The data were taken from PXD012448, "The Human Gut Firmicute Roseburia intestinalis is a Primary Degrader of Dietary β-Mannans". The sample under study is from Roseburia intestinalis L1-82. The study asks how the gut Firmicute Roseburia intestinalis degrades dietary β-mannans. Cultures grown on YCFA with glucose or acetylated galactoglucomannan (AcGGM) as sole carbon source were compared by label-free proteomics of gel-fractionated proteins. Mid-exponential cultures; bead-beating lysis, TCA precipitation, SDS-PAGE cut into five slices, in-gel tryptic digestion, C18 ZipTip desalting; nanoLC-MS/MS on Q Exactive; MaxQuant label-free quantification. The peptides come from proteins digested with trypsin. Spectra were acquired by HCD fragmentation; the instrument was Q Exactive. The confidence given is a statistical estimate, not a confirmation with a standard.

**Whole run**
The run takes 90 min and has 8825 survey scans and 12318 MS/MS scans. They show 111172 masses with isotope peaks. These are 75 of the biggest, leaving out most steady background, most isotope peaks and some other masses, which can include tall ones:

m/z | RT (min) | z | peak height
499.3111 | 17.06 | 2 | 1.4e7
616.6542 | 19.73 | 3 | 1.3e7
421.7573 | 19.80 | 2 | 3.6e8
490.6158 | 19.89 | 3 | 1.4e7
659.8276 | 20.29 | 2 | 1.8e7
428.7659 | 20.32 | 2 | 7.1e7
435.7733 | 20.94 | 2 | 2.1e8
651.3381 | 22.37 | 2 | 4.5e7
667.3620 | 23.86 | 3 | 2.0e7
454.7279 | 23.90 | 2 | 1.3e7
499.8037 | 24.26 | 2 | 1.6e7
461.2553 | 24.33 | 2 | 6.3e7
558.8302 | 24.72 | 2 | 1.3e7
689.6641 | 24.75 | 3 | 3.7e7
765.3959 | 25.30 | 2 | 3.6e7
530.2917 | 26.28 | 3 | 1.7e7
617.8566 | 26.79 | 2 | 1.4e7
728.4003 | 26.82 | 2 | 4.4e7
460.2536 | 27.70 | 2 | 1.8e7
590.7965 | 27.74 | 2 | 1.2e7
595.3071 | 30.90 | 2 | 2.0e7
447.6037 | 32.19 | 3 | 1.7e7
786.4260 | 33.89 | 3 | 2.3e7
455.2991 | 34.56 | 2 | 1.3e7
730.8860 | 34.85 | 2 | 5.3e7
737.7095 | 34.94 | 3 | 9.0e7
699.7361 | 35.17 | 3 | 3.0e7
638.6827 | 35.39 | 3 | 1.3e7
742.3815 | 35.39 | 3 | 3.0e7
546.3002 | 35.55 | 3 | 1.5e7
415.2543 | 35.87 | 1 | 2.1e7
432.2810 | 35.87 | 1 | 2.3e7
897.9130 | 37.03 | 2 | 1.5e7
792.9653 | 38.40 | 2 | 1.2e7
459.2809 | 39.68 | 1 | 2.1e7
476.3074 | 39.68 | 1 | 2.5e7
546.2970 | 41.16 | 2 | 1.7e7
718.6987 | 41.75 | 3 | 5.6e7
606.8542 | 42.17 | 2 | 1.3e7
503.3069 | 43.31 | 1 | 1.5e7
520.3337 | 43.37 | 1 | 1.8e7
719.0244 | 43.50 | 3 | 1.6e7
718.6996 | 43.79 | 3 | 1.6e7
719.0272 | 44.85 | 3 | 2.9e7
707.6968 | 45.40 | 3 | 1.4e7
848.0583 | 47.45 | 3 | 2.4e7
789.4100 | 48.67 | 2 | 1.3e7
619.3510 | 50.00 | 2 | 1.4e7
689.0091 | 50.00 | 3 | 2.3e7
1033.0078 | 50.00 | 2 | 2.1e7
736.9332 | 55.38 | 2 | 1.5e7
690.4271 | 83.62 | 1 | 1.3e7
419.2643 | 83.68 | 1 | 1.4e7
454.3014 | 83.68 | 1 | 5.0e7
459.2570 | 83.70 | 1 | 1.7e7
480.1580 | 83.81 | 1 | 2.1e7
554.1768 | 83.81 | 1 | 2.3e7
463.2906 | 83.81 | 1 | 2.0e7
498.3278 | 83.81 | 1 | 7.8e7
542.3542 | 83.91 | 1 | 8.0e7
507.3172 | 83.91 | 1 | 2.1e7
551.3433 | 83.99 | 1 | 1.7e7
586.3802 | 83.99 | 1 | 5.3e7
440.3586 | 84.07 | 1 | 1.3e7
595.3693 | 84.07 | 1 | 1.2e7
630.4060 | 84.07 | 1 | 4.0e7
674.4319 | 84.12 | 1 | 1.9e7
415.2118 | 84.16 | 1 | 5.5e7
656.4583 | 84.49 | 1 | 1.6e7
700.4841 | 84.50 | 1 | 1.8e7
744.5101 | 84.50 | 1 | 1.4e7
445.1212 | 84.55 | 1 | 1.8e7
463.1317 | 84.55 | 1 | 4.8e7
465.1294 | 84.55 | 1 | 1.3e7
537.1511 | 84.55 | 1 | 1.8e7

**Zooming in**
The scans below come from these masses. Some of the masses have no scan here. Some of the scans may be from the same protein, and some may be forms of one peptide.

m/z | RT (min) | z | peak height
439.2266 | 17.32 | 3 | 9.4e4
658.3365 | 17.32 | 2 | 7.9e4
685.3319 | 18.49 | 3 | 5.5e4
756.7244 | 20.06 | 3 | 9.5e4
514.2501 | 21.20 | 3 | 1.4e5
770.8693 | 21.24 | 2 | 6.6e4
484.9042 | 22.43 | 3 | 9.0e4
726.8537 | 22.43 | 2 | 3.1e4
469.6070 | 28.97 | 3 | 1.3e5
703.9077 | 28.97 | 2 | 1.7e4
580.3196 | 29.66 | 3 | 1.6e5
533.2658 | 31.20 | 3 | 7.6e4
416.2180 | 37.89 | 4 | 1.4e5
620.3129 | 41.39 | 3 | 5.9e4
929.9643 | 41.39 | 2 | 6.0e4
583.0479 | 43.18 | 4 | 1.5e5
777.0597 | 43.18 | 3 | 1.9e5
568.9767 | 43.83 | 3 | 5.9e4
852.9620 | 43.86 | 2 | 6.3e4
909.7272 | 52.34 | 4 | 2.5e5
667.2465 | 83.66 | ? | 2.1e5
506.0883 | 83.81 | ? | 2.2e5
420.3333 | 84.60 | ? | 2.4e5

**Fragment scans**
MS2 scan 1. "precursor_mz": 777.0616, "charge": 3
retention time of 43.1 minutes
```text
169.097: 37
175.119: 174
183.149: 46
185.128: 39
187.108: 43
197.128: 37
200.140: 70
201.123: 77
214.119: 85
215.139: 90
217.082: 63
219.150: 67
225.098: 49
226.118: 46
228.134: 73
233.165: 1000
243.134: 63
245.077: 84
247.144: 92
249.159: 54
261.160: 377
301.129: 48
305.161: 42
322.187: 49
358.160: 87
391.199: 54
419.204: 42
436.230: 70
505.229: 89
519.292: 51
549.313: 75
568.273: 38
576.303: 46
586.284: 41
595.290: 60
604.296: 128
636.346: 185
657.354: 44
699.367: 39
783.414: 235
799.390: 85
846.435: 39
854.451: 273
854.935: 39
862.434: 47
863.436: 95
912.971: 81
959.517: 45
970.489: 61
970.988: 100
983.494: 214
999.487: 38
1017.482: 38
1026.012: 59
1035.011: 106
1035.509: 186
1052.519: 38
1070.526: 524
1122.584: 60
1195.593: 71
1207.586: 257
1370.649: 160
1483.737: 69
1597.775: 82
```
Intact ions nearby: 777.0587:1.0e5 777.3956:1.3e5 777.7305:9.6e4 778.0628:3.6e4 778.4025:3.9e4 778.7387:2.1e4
Rank 1: FLEDVKNLYHSEAFSINFR
Reliability: 0.99
Close rivals: nothing close
From: Alpha-1-antiproteinase (SERPINA1, P34955, Bos taurus), a common contaminant
Peak identities:
  175.119 y1
  200.140 int(NL-CO)
  201.123 int(SI)
  215.139 int(LE-CO)
  217.082 int(SE)
  225.098 int(HS)
  228.134 int(NL)
  233.165 a2
  243.134 int(LE)
  245.077 int(ED)
  261.160 b2
  301.129 int(YH)
  305.161 y2-NH3
  322.187 y2
  358.160 int(LED)
  391.199 int(NLY)
  419.204 y3-NH3
  436.230 y3
  505.229 b4
  519.292 int(KNLY)
  549.313 y4
  576.303 a5
  586.284 b5-H2O
  595.290 y10-H2O²⁺
  604.296 b5
  636.346 y5
  783.414 y6
  799.390 y13²⁺
  846.435 b7
  854.451 y7
  863.436 y14²⁺
  912.971 y15²⁺
  959.517 b8
  970.489 y16²⁺
  970.988 y16²⁺ isotope
  983.494 y8
  1026.012 y17-H2O²⁺
  1035.011 y17²⁺
  1035.509 y17²⁺ isotope
  1052.519 y9-H2O
  1070.526 y9
  1122.584 b9
  1207.586 y10
  1370.649 y11
  1483.737 y12
  1597.775 y13

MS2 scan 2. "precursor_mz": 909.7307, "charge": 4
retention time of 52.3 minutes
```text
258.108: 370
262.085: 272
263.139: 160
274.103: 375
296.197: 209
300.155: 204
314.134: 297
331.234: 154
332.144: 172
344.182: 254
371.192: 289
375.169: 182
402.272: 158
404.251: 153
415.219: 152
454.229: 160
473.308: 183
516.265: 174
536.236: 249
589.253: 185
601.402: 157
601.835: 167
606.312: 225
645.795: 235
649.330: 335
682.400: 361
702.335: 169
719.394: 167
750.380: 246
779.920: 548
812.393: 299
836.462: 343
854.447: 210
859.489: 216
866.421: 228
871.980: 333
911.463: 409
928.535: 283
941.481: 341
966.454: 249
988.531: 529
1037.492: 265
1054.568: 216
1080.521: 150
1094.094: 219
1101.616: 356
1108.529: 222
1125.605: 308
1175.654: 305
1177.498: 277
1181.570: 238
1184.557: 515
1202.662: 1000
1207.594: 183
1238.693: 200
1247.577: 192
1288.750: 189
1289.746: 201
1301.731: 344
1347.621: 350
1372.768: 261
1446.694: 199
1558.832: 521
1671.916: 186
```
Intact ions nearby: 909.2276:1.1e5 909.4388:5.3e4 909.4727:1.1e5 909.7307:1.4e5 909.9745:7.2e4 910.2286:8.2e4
Rank 1: not identified

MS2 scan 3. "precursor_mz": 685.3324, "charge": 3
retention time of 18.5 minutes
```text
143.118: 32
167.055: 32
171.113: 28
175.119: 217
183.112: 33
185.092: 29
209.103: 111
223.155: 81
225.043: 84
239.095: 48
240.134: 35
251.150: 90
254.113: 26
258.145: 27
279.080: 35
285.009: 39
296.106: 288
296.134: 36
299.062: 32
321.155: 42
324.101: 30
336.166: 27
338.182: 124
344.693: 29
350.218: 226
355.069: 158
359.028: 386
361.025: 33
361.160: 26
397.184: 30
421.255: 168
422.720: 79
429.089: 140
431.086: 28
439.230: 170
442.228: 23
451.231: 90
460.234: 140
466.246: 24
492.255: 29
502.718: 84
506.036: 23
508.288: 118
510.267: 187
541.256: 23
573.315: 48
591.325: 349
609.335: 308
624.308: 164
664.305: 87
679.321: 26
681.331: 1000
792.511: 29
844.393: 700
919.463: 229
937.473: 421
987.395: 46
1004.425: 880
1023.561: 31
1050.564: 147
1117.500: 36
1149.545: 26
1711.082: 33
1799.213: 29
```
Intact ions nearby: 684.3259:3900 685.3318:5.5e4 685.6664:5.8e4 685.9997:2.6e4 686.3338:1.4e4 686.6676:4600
Rank 1: IVHASTPSSGIC(+57.02)YGNATYR
Reliability: 0.99
Close rivals: nothing close
From: NlpC/P60 family protein (cwlO, C7G8Q3)
Peak identities:
  143.118 int(GI-CO)
  171.113 int(GI)
  175.119 y1
  185.092 int(PS)
  209.103 int(HA)
  240.134 int(SGI-H2O)
  258.145 int(SGI)
  296.106 int(C(+57.02)Y-CO)
  296.134 int(HAS)
  321.155 y2-NH3
  324.101 int(C(+57.02)Y)
  338.182 y2
  344.693 b7-H2O²⁺
  350.218 b3
  397.184 int(HAST)
  421.255 b4
  439.230 y3
  442.228 int(PSSGI)
  460.234 b10-H2O²⁺
  492.255 y4-H2O
  502.718 y8²⁺
  508.288 b5
  510.267 y4
  591.325 b6-H2O
  609.335 b6
  624.308 y5
  664.305 y6-NH3
  679.321 prec-H2O³⁺
  681.331 y6
  844.393 y7
  919.463 b10-H2O
  937.473 b10
  987.395 y8-NH3
  1004.425 y8
  1050.564 b11
  1117.500 y9

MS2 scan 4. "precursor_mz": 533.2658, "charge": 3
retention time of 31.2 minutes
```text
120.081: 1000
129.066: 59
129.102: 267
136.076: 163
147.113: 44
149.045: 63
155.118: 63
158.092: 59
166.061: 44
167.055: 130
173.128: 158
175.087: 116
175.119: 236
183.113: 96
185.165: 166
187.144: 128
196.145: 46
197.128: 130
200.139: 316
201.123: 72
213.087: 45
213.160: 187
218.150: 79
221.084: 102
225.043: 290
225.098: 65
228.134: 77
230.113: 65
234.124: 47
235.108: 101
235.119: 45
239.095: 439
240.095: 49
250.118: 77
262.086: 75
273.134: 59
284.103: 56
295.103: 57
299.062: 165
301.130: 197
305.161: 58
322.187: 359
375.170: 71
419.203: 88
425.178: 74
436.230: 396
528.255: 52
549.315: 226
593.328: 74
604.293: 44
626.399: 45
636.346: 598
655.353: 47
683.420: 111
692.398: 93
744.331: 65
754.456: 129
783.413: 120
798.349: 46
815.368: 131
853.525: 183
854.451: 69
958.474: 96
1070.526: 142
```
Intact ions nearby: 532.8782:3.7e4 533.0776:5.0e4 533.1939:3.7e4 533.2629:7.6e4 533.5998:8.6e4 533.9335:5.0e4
Relative to scan 1, the neutral mass is about 731.39 Da lighter. Shared peaks include scan 1's y1, y2, y3, y4, y5, y6, y7 and y9. Moved by the same mass: scan 1's b8 to 228.134 (b2 here).
Rank 1: NLYHSEAFSINFR
Reliability: 0.99
Close rivals: nothing close
From: Alpha-1-antiproteinase (SERPINA1, P34955, Bos taurus), a common contaminant
Peak identities:
  120.081 imm. F
  136.076 imm. Y
  158.092 y1-NH3
  173.128 int(SI-CO)
  175.119 y1
  183.113 int(SI-H2O)
  200.139 a2
  201.123 int(SI)
  225.098 int(HS)
  228.134 b2
  235.108 int(FS)
  273.134 int(YH-CO)
  301.130 int(YH)
  305.161 y2-NH3
  322.187 y2
  419.203 y3-NH3
  425.178 int(HSEA)
  436.230 y3
  528.255 b4
  549.315 y4
  604.293 y10²⁺
  636.346 y5
  744.331 b6
  783.413 y6
  798.349 b7-NH3
  815.368 b7
  854.451 y7
  1070.526 y9

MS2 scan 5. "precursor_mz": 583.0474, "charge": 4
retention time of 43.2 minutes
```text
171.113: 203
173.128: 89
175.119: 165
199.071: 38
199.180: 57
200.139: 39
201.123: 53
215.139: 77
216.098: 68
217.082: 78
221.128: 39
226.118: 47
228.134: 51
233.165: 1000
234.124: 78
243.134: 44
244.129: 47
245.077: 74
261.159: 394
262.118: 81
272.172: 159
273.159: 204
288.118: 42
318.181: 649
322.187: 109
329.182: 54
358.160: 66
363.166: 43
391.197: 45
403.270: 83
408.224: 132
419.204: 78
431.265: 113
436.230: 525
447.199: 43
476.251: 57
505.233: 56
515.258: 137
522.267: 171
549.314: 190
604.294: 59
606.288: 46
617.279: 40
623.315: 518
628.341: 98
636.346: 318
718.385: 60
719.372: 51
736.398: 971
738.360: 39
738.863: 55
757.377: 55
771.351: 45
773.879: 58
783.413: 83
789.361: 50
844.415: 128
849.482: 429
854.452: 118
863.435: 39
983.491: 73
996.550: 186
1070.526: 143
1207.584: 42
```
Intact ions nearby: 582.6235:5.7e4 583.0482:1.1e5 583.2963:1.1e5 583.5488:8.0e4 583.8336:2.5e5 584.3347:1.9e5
Same neutral mass as scan 1, in a different charge state and at about the same time. The peaks in common include that scan's y4, y5, y6, y7, y8, y9, y10 and y14²⁺.
Rank 1: FLEDVKNLYHSEAFSINFR
Reliability: 0.99
Close rivals: nothing close
From: Alpha-1-antiproteinase (SERPINA1, P34955, Bos taurus), a common contaminant
Peak identities:
  175.119 y1
  233.165 a2
  261.159 b2
  288.118 int(SEA)
  322.187 y2
  358.160 int(LED)
  391.197 int(NLY)
  419.204 y3-NH3
  436.230 y3
  505.233 b4
  549.314 y4
  604.294 b5
  636.346 y5
  738.360 b12²⁺
  738.863 b12²⁺ isotope
  773.879 b13²⁺
  783.413 y6
  854.452 y7
  863.435 y14²⁺
  983.491 y8
  1070.526 y9
  1207.584 y10

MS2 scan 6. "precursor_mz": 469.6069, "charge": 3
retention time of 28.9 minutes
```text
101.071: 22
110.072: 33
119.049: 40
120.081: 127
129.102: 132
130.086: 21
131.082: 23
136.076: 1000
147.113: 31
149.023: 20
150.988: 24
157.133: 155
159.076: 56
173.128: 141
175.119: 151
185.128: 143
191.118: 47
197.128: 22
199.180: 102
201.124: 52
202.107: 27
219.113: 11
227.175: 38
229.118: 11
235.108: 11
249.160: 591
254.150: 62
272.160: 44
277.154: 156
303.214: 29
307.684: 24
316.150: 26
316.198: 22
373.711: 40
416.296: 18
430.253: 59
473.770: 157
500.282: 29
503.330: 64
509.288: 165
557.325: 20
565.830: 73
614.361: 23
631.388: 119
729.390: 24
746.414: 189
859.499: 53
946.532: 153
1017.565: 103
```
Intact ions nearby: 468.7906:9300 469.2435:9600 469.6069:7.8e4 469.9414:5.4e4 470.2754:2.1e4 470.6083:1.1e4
Rank 1: YLIASLDQSLKR
Reliability: 0.99
Close rivals: nothing close
From: L-glyceraldehyde 3-phosphate reductase (gpr_2, C7G8F9)
Peak identities:
  101.071 imm. Q
  131.082 int(AS-CO)
  136.076 imm. Y
  157.133 int(IA-CO)
  159.076 int(AS)
  173.128 int(SL-CO)
  175.119 y1
  185.128 int(IA)
  199.180 int(LI-CO)
  201.124 int(SL)
  227.175 int(LI)
  229.118 int(LD)
  249.160 a2
  254.150 int(IAS-H2O)
  272.160 int(IAS)
  277.154 b2
  303.214 y2
  307.684 y5-NH3²⁺
  316.150 int(SLD)
  316.198 y5²⁺
  373.711 y6²⁺
  416.296 y3
  430.253 y7²⁺
  473.770 y8²⁺
  500.282 y9-H2O²⁺
  503.330 y4
  509.288 y9²⁺
  565.830 y10²⁺
  614.361 y5-NH3
  631.388 y5
  729.390 y6-NH3
  746.414 y6
  859.499 y7
  946.532 y8
  1017.565 y9

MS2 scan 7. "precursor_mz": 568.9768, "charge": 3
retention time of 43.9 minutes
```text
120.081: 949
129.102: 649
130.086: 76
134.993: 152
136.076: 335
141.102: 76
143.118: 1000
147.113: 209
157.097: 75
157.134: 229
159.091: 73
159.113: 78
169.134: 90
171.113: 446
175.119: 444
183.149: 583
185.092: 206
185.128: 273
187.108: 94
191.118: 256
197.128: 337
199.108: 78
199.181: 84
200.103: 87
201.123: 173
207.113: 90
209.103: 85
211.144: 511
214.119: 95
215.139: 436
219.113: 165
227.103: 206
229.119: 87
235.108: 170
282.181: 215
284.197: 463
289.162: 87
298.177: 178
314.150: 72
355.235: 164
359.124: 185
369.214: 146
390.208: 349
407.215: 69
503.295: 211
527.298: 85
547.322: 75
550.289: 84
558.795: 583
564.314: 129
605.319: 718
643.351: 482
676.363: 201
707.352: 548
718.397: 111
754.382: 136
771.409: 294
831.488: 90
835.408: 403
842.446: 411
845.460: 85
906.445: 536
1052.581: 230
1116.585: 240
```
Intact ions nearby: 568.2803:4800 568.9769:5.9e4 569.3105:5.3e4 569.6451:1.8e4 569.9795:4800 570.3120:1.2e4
Rank 1: GIIAFSPLAQGM(+15.99)LTNR
Reliability: 0.99
Close rivals: nothing close
From: L-glyceraldehyde 3-phosphate reductase (gpr_2, C7G8F9)
Peak identities:
  120.081 imm. F
  143.118 a2
  171.113 b2
  175.119 y1
  282.181 int(PLA)
  284.197 b3
  289.162 y2
  298.177 int(SPL)
  355.235 b4
  369.214 int(SPLA)
  390.208 y3
  503.295 y4
  558.795 y10²⁺
  643.351 y6-CH4SO
  707.352 y6
  771.409 y7-CH4SO
  835.408 y7
  842.446 y8-CH4SO
  906.445 y8
  1052.581 y10-CH4SO
  1116.585 y10

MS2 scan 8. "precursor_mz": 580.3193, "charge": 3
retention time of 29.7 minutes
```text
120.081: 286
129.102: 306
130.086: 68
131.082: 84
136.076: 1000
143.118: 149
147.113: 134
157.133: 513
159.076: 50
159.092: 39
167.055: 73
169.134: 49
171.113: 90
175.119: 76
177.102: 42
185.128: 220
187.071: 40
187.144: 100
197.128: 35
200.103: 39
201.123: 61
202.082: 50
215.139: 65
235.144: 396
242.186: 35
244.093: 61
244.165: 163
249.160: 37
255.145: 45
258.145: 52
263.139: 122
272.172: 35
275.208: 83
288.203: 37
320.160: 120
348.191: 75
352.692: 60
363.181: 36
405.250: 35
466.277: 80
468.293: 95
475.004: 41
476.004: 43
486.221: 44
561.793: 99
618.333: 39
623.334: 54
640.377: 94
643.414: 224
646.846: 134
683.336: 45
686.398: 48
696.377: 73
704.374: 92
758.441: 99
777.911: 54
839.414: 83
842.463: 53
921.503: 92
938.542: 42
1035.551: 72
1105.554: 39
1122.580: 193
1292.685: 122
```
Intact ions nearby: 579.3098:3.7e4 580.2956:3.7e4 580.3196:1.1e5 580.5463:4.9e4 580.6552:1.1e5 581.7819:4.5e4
Rank 1: ALYVGLSNYDGPTLKK
Reliability: 0.99
Close rivals: nothing close
From: L-glyceraldehyde 3-phosphate reductase (gpr_2, C7G8F9)
Peak identities:
  129.102 y1-H2O
  130.086 y1-NH3
  136.076 imm. Y
  143.118 int(GL-CO)
  147.113 y1
  157.133 a2
  171.113 int(GL)
  185.128 b2
  187.144 int(TL-CO)
  197.128 int(TL-H2O)
  201.123 int(LS)
  202.082 int(SN)
  215.139 int(TL)
  235.144 int(YV-CO)
  242.186 int(LK)
  258.145 int(GLS)
  263.139 int(YV)
  275.208 y2
  320.160 int(YVG)
  348.191 b3
  561.793 y10²⁺
  618.333 y11²⁺
  643.414 y6
  646.846 y12²⁺
  696.377 y13²⁺
  758.441 y7
  777.911 y14²⁺
  921.503 y8
  1035.551 y9
  1105.554 y10-NH3
  1122.580 y10
  1292.685 y12

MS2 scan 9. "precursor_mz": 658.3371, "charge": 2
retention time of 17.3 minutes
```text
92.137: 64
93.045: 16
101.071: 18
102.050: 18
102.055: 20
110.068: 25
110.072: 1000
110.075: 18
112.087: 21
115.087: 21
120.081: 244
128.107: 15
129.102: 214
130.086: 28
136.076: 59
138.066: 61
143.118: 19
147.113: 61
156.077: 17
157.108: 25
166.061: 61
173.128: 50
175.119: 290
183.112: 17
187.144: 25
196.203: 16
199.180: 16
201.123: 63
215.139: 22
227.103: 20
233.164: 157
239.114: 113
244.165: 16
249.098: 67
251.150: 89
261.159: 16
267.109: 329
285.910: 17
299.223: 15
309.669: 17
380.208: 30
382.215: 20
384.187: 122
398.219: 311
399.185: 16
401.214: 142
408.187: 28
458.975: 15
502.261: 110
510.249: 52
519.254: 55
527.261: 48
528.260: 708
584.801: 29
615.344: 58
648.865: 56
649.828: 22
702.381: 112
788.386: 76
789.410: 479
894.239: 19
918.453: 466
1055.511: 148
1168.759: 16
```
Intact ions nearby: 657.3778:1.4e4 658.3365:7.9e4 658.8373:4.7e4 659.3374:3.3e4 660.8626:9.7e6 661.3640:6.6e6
Rank 1: FLHESSLTPER
Reliability: 0.99
Close rivals: nothing close
From: L-glyceraldehyde 3-phosphate reductase (gpr_2, C7G8F9)
Peak identities:
  102.055 imm. E
  110.072 imm. H
  112.087 imm. R-NH3
  120.081 imm. F
  157.108 y1-H2O
  173.128 int(SL-CO)
  175.119 y1
  183.112 int(SL-H2O)
  187.144 int(LT-CO)
  201.123 int(SL)
  215.139 int(LT)
  227.103 int(PE)
  233.164 a2
  239.114 int(HE-CO)
  249.098 int(HE-H2O)
  251.150 int(LH)
  261.159 b2
  267.109 int(HE)
  380.208 b3-H2O
  384.187 y3-NH3
  398.219 b3
  401.214 y3
  502.261 y4
  519.254 y9-H2O²⁺
  527.261 b4
  528.260 y9²⁺
  584.801 y10²⁺
  615.344 y5
  649.828 prec-NH3²⁺
  702.381 y6
  789.410 y7
  918.453 y8
  1055.511 y9

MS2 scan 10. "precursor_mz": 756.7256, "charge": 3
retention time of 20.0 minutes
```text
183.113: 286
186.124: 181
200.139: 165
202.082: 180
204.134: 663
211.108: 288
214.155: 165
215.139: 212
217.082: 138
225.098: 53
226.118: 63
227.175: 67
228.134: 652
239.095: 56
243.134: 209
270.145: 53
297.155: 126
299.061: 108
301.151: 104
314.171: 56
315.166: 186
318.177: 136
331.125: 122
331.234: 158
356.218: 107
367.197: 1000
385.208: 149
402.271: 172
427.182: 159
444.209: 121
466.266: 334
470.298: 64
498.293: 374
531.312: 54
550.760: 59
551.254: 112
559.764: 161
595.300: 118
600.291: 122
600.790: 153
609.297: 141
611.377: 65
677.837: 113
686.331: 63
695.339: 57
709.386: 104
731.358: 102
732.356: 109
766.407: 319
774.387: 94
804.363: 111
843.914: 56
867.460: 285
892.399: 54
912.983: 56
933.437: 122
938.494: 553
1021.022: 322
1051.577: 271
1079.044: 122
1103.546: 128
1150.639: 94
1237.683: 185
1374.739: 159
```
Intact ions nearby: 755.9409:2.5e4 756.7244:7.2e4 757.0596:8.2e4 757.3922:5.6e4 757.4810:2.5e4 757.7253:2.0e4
Rank 1: INSEIEAHHSVIATGGSVVYGK
Reliability: 0.99
Close rivals: nothing close
From: Shikimate kinase (aroK_1, A0A173UDB2)
Peak identities:
  186.124 y2-H2O
  200.139 a2
  202.082 int(NS)
  204.134 y2
  211.108 b2-NH3
  215.139 int(EI-CO)
  217.082 int(SE)
  225.098 int(HS)
  228.134 b2
  243.134 int(EI)
  297.155 b3-H2O
  301.151 int(GGSV)
  314.171 int(IEA)
  315.166 b3
  318.177 y6-NH3²⁺
  331.125 int(NSE)
  367.197 y3
  427.182 b4-NH3
  444.209 b4
  466.266 y4
  550.760 b10-H2O²⁺
  551.254 b10-NH3²⁺
  559.764 b10²⁺
  600.291 b11-H2O²⁺
  600.790 b11-NH3²⁺
  609.297 b11²⁺
  686.331 b6
  709.386 y7
  766.407 y8
  843.914 b17-NH3²⁺
  867.460 y9
  912.983 y18²⁺
  938.494 y10
  1021.022 y20²⁺
  1051.577 y11
  1150.639 y12
  1237.683 y13
  1374.739 y14

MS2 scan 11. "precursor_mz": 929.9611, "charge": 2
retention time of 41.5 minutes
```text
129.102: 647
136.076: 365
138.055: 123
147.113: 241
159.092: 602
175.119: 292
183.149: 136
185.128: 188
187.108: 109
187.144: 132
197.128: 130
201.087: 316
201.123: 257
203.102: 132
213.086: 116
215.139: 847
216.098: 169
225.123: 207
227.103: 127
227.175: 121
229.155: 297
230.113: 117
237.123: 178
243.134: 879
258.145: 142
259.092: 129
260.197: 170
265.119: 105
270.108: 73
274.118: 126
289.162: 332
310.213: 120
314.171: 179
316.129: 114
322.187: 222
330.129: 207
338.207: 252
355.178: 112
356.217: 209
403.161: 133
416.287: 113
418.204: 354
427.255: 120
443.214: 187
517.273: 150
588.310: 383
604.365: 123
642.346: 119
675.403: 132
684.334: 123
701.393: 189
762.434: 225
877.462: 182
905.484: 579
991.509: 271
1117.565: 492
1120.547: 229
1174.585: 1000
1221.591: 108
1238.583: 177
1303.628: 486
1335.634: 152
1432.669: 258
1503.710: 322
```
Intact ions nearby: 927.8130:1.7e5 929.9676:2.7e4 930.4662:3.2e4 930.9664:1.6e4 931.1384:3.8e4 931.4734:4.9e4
Rank 1: EIIAEEGPDGFIAVENR
Reliability: 0.99
Close rivals: nothing close
From: Shikimate kinase (aroK_1, A0A173UDB2)
Peak identities:
  175.119 y1
  185.128 int(IA)
  201.087 int(AE)
  213.086 int(PD)
  215.139 a2
  225.123 b2-H2O
  227.175 int(II)
  243.134 b2
  259.092 int(EE)
  270.108 int(GPD)
  289.162 y2
  314.171 int(IAE)
  330.129 int(AEE)
  338.207 b3-H2O
  356.217 b3
  418.204 y3
  427.255 b4
  443.214 int(IAEE)
  517.273 y4
  588.310 y5
  701.393 y6
  905.484 y8
  1117.565 y10
  1174.585 y11
  1303.628 y12
  1432.669 y13
  1503.710 y14

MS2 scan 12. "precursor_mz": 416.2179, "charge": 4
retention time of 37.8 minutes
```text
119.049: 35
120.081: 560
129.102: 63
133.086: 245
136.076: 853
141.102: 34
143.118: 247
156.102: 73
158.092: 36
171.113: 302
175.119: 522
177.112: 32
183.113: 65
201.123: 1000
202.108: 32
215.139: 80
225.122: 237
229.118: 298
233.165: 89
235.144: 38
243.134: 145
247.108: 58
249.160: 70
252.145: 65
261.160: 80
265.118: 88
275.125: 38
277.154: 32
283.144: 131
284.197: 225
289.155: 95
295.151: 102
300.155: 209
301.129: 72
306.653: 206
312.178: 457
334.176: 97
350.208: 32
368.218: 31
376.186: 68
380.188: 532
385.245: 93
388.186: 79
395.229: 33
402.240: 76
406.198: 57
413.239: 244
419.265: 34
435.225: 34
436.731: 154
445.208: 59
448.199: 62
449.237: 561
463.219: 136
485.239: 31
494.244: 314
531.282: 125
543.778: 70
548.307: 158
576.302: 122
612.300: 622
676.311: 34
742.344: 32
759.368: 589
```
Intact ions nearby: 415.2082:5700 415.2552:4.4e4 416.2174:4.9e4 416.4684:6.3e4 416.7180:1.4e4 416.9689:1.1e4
Rank 1: LGLEYVDIFYHHR
Reliability: 0.99
Close rivals: nothing close
From: L-glyceraldehyde 3-phosphate reductase (gpr_2, C7G8F9)
Peak identities:
  120.081 imm. F
  136.076 imm. Y
  143.118 a2
  158.092 y1-NH3
  171.113 b2
  175.119 y1
  201.123 int(DI-CO)
  215.139 int(LE-CO)
  225.122 y3²⁺
  229.118 int(DI)
  233.165 int(IF-CO)
  243.134 int(LE)
  261.160 int(IF)
  275.125 int(HH)
  284.197 b3
  295.151 y2-NH3
  300.155 int(GLE)
  301.129 int(YH)
  306.653 y4²⁺
  312.178 y2
  376.186 int(DIF)
  380.188 y5²⁺
  385.245 a4
  388.186 int(LEY-H2O)
  395.229 b4-H2O
  406.198 int(LEY)
  413.239 b4
  436.731 y6²⁺
  448.199 int(FYH)
  449.237 y3
  463.219 int(GLEY)
  485.239 y7-H2O²⁺
  494.244 y7²⁺
  543.778 y8²⁺
  548.307 a5
  576.302 b5
  612.300 y4
  742.344 y5-NH3
  759.368 y5

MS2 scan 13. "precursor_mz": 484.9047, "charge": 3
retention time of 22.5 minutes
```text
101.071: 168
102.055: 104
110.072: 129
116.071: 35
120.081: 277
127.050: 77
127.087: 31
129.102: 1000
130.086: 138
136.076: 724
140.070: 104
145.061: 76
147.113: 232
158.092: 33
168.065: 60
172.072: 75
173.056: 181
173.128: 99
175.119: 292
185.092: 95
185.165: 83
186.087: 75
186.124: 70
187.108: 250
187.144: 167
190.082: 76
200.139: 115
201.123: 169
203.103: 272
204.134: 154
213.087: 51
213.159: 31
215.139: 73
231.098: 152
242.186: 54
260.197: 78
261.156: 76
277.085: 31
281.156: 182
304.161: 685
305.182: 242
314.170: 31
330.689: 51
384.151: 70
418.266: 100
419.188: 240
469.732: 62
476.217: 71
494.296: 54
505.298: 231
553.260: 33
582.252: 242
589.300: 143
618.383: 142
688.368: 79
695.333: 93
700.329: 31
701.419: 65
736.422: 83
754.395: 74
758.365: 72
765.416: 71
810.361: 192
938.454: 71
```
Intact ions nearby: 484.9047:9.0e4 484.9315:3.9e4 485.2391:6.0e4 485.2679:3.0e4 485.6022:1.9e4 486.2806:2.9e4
Rank 1: DGQTLKDLYDER
Reliability: 0.99
Close rivals: nothing close
From: Shikimate kinase (aroK_1, A0A173UDB2)
Peak identities:
  101.071 imm. Q
  102.055 imm. E
  136.076 imm. Y
  145.061 a2
  158.092 y1-NH3
  173.056 b2
  175.119 y1
  304.161 y2
  384.151 b4-H2O
  419.188 y3
  469.732 y7²⁺
  582.252 y4
  695.333 y5
  758.365 b7
  810.361 y6
  938.454 y7

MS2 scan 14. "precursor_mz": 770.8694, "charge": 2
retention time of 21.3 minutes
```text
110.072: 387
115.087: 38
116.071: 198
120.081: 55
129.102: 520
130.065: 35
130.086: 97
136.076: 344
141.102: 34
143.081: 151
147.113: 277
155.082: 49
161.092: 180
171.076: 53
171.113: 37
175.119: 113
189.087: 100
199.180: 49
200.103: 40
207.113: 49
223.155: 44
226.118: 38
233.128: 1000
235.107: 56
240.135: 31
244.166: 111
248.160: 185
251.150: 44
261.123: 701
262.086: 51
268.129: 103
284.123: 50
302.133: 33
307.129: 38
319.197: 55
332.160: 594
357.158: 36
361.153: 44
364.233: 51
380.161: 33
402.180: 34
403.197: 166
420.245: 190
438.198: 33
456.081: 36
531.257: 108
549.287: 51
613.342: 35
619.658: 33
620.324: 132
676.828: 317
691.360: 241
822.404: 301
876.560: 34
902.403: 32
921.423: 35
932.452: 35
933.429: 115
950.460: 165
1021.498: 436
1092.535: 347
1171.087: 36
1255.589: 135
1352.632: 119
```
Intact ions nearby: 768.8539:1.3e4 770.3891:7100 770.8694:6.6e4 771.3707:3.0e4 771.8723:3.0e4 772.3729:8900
Rank 1: STPYAAQMAAETATK
Reliability: 0.99
Close rivals: nothing close
From: Small ribosomal subunit protein uS11 (rpsK, C7GCX7)
Peak identities:
  115.087 int(AA-CO)
  129.102 y1-H2O
  130.086 y1-NH3
  136.076 imm. Y
  143.081 int(AA)
  147.113 y1
  161.092 a2
  171.076 b2-H2O
  189.087 b2
  200.103 int(AQ)
  207.113 int(YA-CO)
  233.128 int(PY-CO)
  235.107 int(YA)
  248.160 y2
  261.123 int(PY)
  268.129 b3-H2O
  284.123 int(AET-H2O)
  302.133 int(AET)
  319.197 y3
  332.160 int(PYA)
  402.180 int(AAQM)
  403.197 int(PYAA)
  420.245 y4
  531.257 int(PYAAQ)
  549.287 y5
  620.324 y6
  676.828 y13²⁺
  691.360 y7
  822.404 y8
  932.452 y9-H2O
  933.429 y9-NH3
  950.460 y9
  1021.498 y10
  1092.535 y11
  1255.589 y12

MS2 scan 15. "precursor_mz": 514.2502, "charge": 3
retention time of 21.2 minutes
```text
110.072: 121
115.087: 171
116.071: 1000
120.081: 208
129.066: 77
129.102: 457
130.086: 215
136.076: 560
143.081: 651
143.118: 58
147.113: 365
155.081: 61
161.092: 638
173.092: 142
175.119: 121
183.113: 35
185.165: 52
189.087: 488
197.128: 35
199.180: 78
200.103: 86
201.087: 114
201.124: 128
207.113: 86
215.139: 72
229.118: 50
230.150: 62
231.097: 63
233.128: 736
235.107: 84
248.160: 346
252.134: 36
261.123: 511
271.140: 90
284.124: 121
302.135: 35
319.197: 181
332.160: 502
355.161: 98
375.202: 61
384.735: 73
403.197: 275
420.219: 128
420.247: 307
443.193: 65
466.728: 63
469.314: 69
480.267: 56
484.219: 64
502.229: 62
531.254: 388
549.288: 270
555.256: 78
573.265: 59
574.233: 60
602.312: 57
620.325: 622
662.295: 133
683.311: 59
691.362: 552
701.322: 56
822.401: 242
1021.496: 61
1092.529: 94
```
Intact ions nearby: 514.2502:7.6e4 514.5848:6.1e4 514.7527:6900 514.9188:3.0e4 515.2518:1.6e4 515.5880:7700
Same neutral mass as scan 14, at another charge and at about the same time. Shared peaks include scan 14's y3, y4, y5, y6, y7, y8, y10 and y11.
Rank 1: STPYAAQMAAETATK
Reliability: 0.99
Close rivals: nothing close
From: Small ribosomal subunit protein uS11 (rpsK, C7GCX7)
Peak identities:
  115.087 int(AA-CO)
  116.071 y2-NH3²⁺
  129.102 y1-H2O
  130.086 y1-NH3
  136.076 imm. Y
  143.081 int(AA)
  147.113 y1
  155.081 int(TA-H2O)
  161.092 a2
  173.092 int(TA)
  189.087 b2
  200.103 int(AQ)
  201.087 int(AE)
  207.113 int(YA-CO)
  230.150 y2-H2O
  231.097 int(ET)
  233.128 int(PY-CO)
  235.107 int(YA)
  248.160 y2
  261.123 int(PY)
  271.140 int(AAQ)
  284.124 int(AET-H2O)
  302.135 int(AET)
  319.197 y3
  332.160 int(PYA)
  403.197 int(PYAA)
  420.247 y4
  466.728 y9-H2O²⁺
  502.229 b5-H2O
  531.254 int(PYAAQ)
  549.288 y5
  573.265 b6-H2O
  602.312 y6-H2O
  620.325 y6
  662.295 int(PYAAQM)
  691.362 y7
  701.322 b7-H2O
  822.401 y8
  1021.496 y10
  1092.529 y11

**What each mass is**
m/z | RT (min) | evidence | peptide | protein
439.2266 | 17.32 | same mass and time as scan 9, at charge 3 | FLHESSLTPER | L-glyceraldehyde 3-phosphate reductase (C7G8F9)
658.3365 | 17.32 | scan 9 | FLHESSLTPER | L-glyceraldehyde 3-phosphate reductase (C7G8F9)
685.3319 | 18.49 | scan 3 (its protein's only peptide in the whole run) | IVHASTPSSGIC(+57.02)YGNATYR | cwlO (rests on one peptide)
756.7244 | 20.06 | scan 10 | INSEIEAHHSVIATGGSVVYGK | Shikimate kinase (A0A173UDB2)
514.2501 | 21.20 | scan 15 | STPYAAQMAAETATK | rpsK
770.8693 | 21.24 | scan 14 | STPYAAQMAAETATK | rpsK
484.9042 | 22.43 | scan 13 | DGQTLKDLYDER | Shikimate kinase (A0A173UDB2)
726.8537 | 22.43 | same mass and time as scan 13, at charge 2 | DGQTLKDLYDER | Shikimate kinase (A0A173UDB2)
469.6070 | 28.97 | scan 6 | YLIASLDQSLKR | L-glyceraldehyde 3-phosphate reductase (C7G8F9)
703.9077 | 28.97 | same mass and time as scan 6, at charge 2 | YLIASLDQSLKR | L-glyceraldehyde 3-phosphate reductase (C7G8F9)
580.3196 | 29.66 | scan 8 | ALYVGLSNYDGPTLKK | L-glyceraldehyde 3-phosphate reductase (C7G8F9)
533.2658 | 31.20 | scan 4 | NLYHSEAFSINFR | SERPINA1 of Bos taurus, a contaminant
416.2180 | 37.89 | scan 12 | LGLEYVDIFYHHR | L-glyceraldehyde 3-phosphate reductase (C7G8F9)
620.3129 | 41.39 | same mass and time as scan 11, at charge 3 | EIIAEEGPDGFIAVENR | Shikimate kinase (A0A173UDB2)
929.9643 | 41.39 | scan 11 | EIIAEEGPDGFIAVENR | Shikimate kinase (A0A173UDB2)
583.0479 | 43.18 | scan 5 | FLEDVKNLYHSEAFSINFR | SERPINA1 of Bos taurus, a contaminant
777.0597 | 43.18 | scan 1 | FLEDVKNLYHSEAFSINFR | SERPINA1 of Bos taurus, a contaminant
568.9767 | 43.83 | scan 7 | GIIAFSPLAQGM(+15.99)LTNR | L-glyceraldehyde 3-phosphate reductase (C7G8F9)
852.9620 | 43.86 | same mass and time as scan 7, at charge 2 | GIIAFSPLAQGM(+15.99)LTNR | L-glyceraldehyde 3-phosphate reductase (C7G8F9)
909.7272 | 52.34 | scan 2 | no label | -
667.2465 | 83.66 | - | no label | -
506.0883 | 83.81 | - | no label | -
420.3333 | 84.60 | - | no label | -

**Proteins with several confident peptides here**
- Scans 1, 4 and 5: 2 peptides of Alpha-1-antiproteinase (SERPINA1, P34955, Bos taurus), a common contaminant. These scans cover residues 152-170 of its 416 residues.
- Scans 6, 7, 8, 9 and 12: 5 peptides of L-glyceraldehyde 3-phosphate reductase (gpr_2, C7G8F9). These scans cover residues 114-138, 161-176, 217-232 and 249-259 of its 329 residues.
- Scans 10, 11 and 13: 3 peptides of Shikimate kinase (aroK_1, A0A173UDB2). These scans cover residues 48-86 and 124-135 of its 170 residues.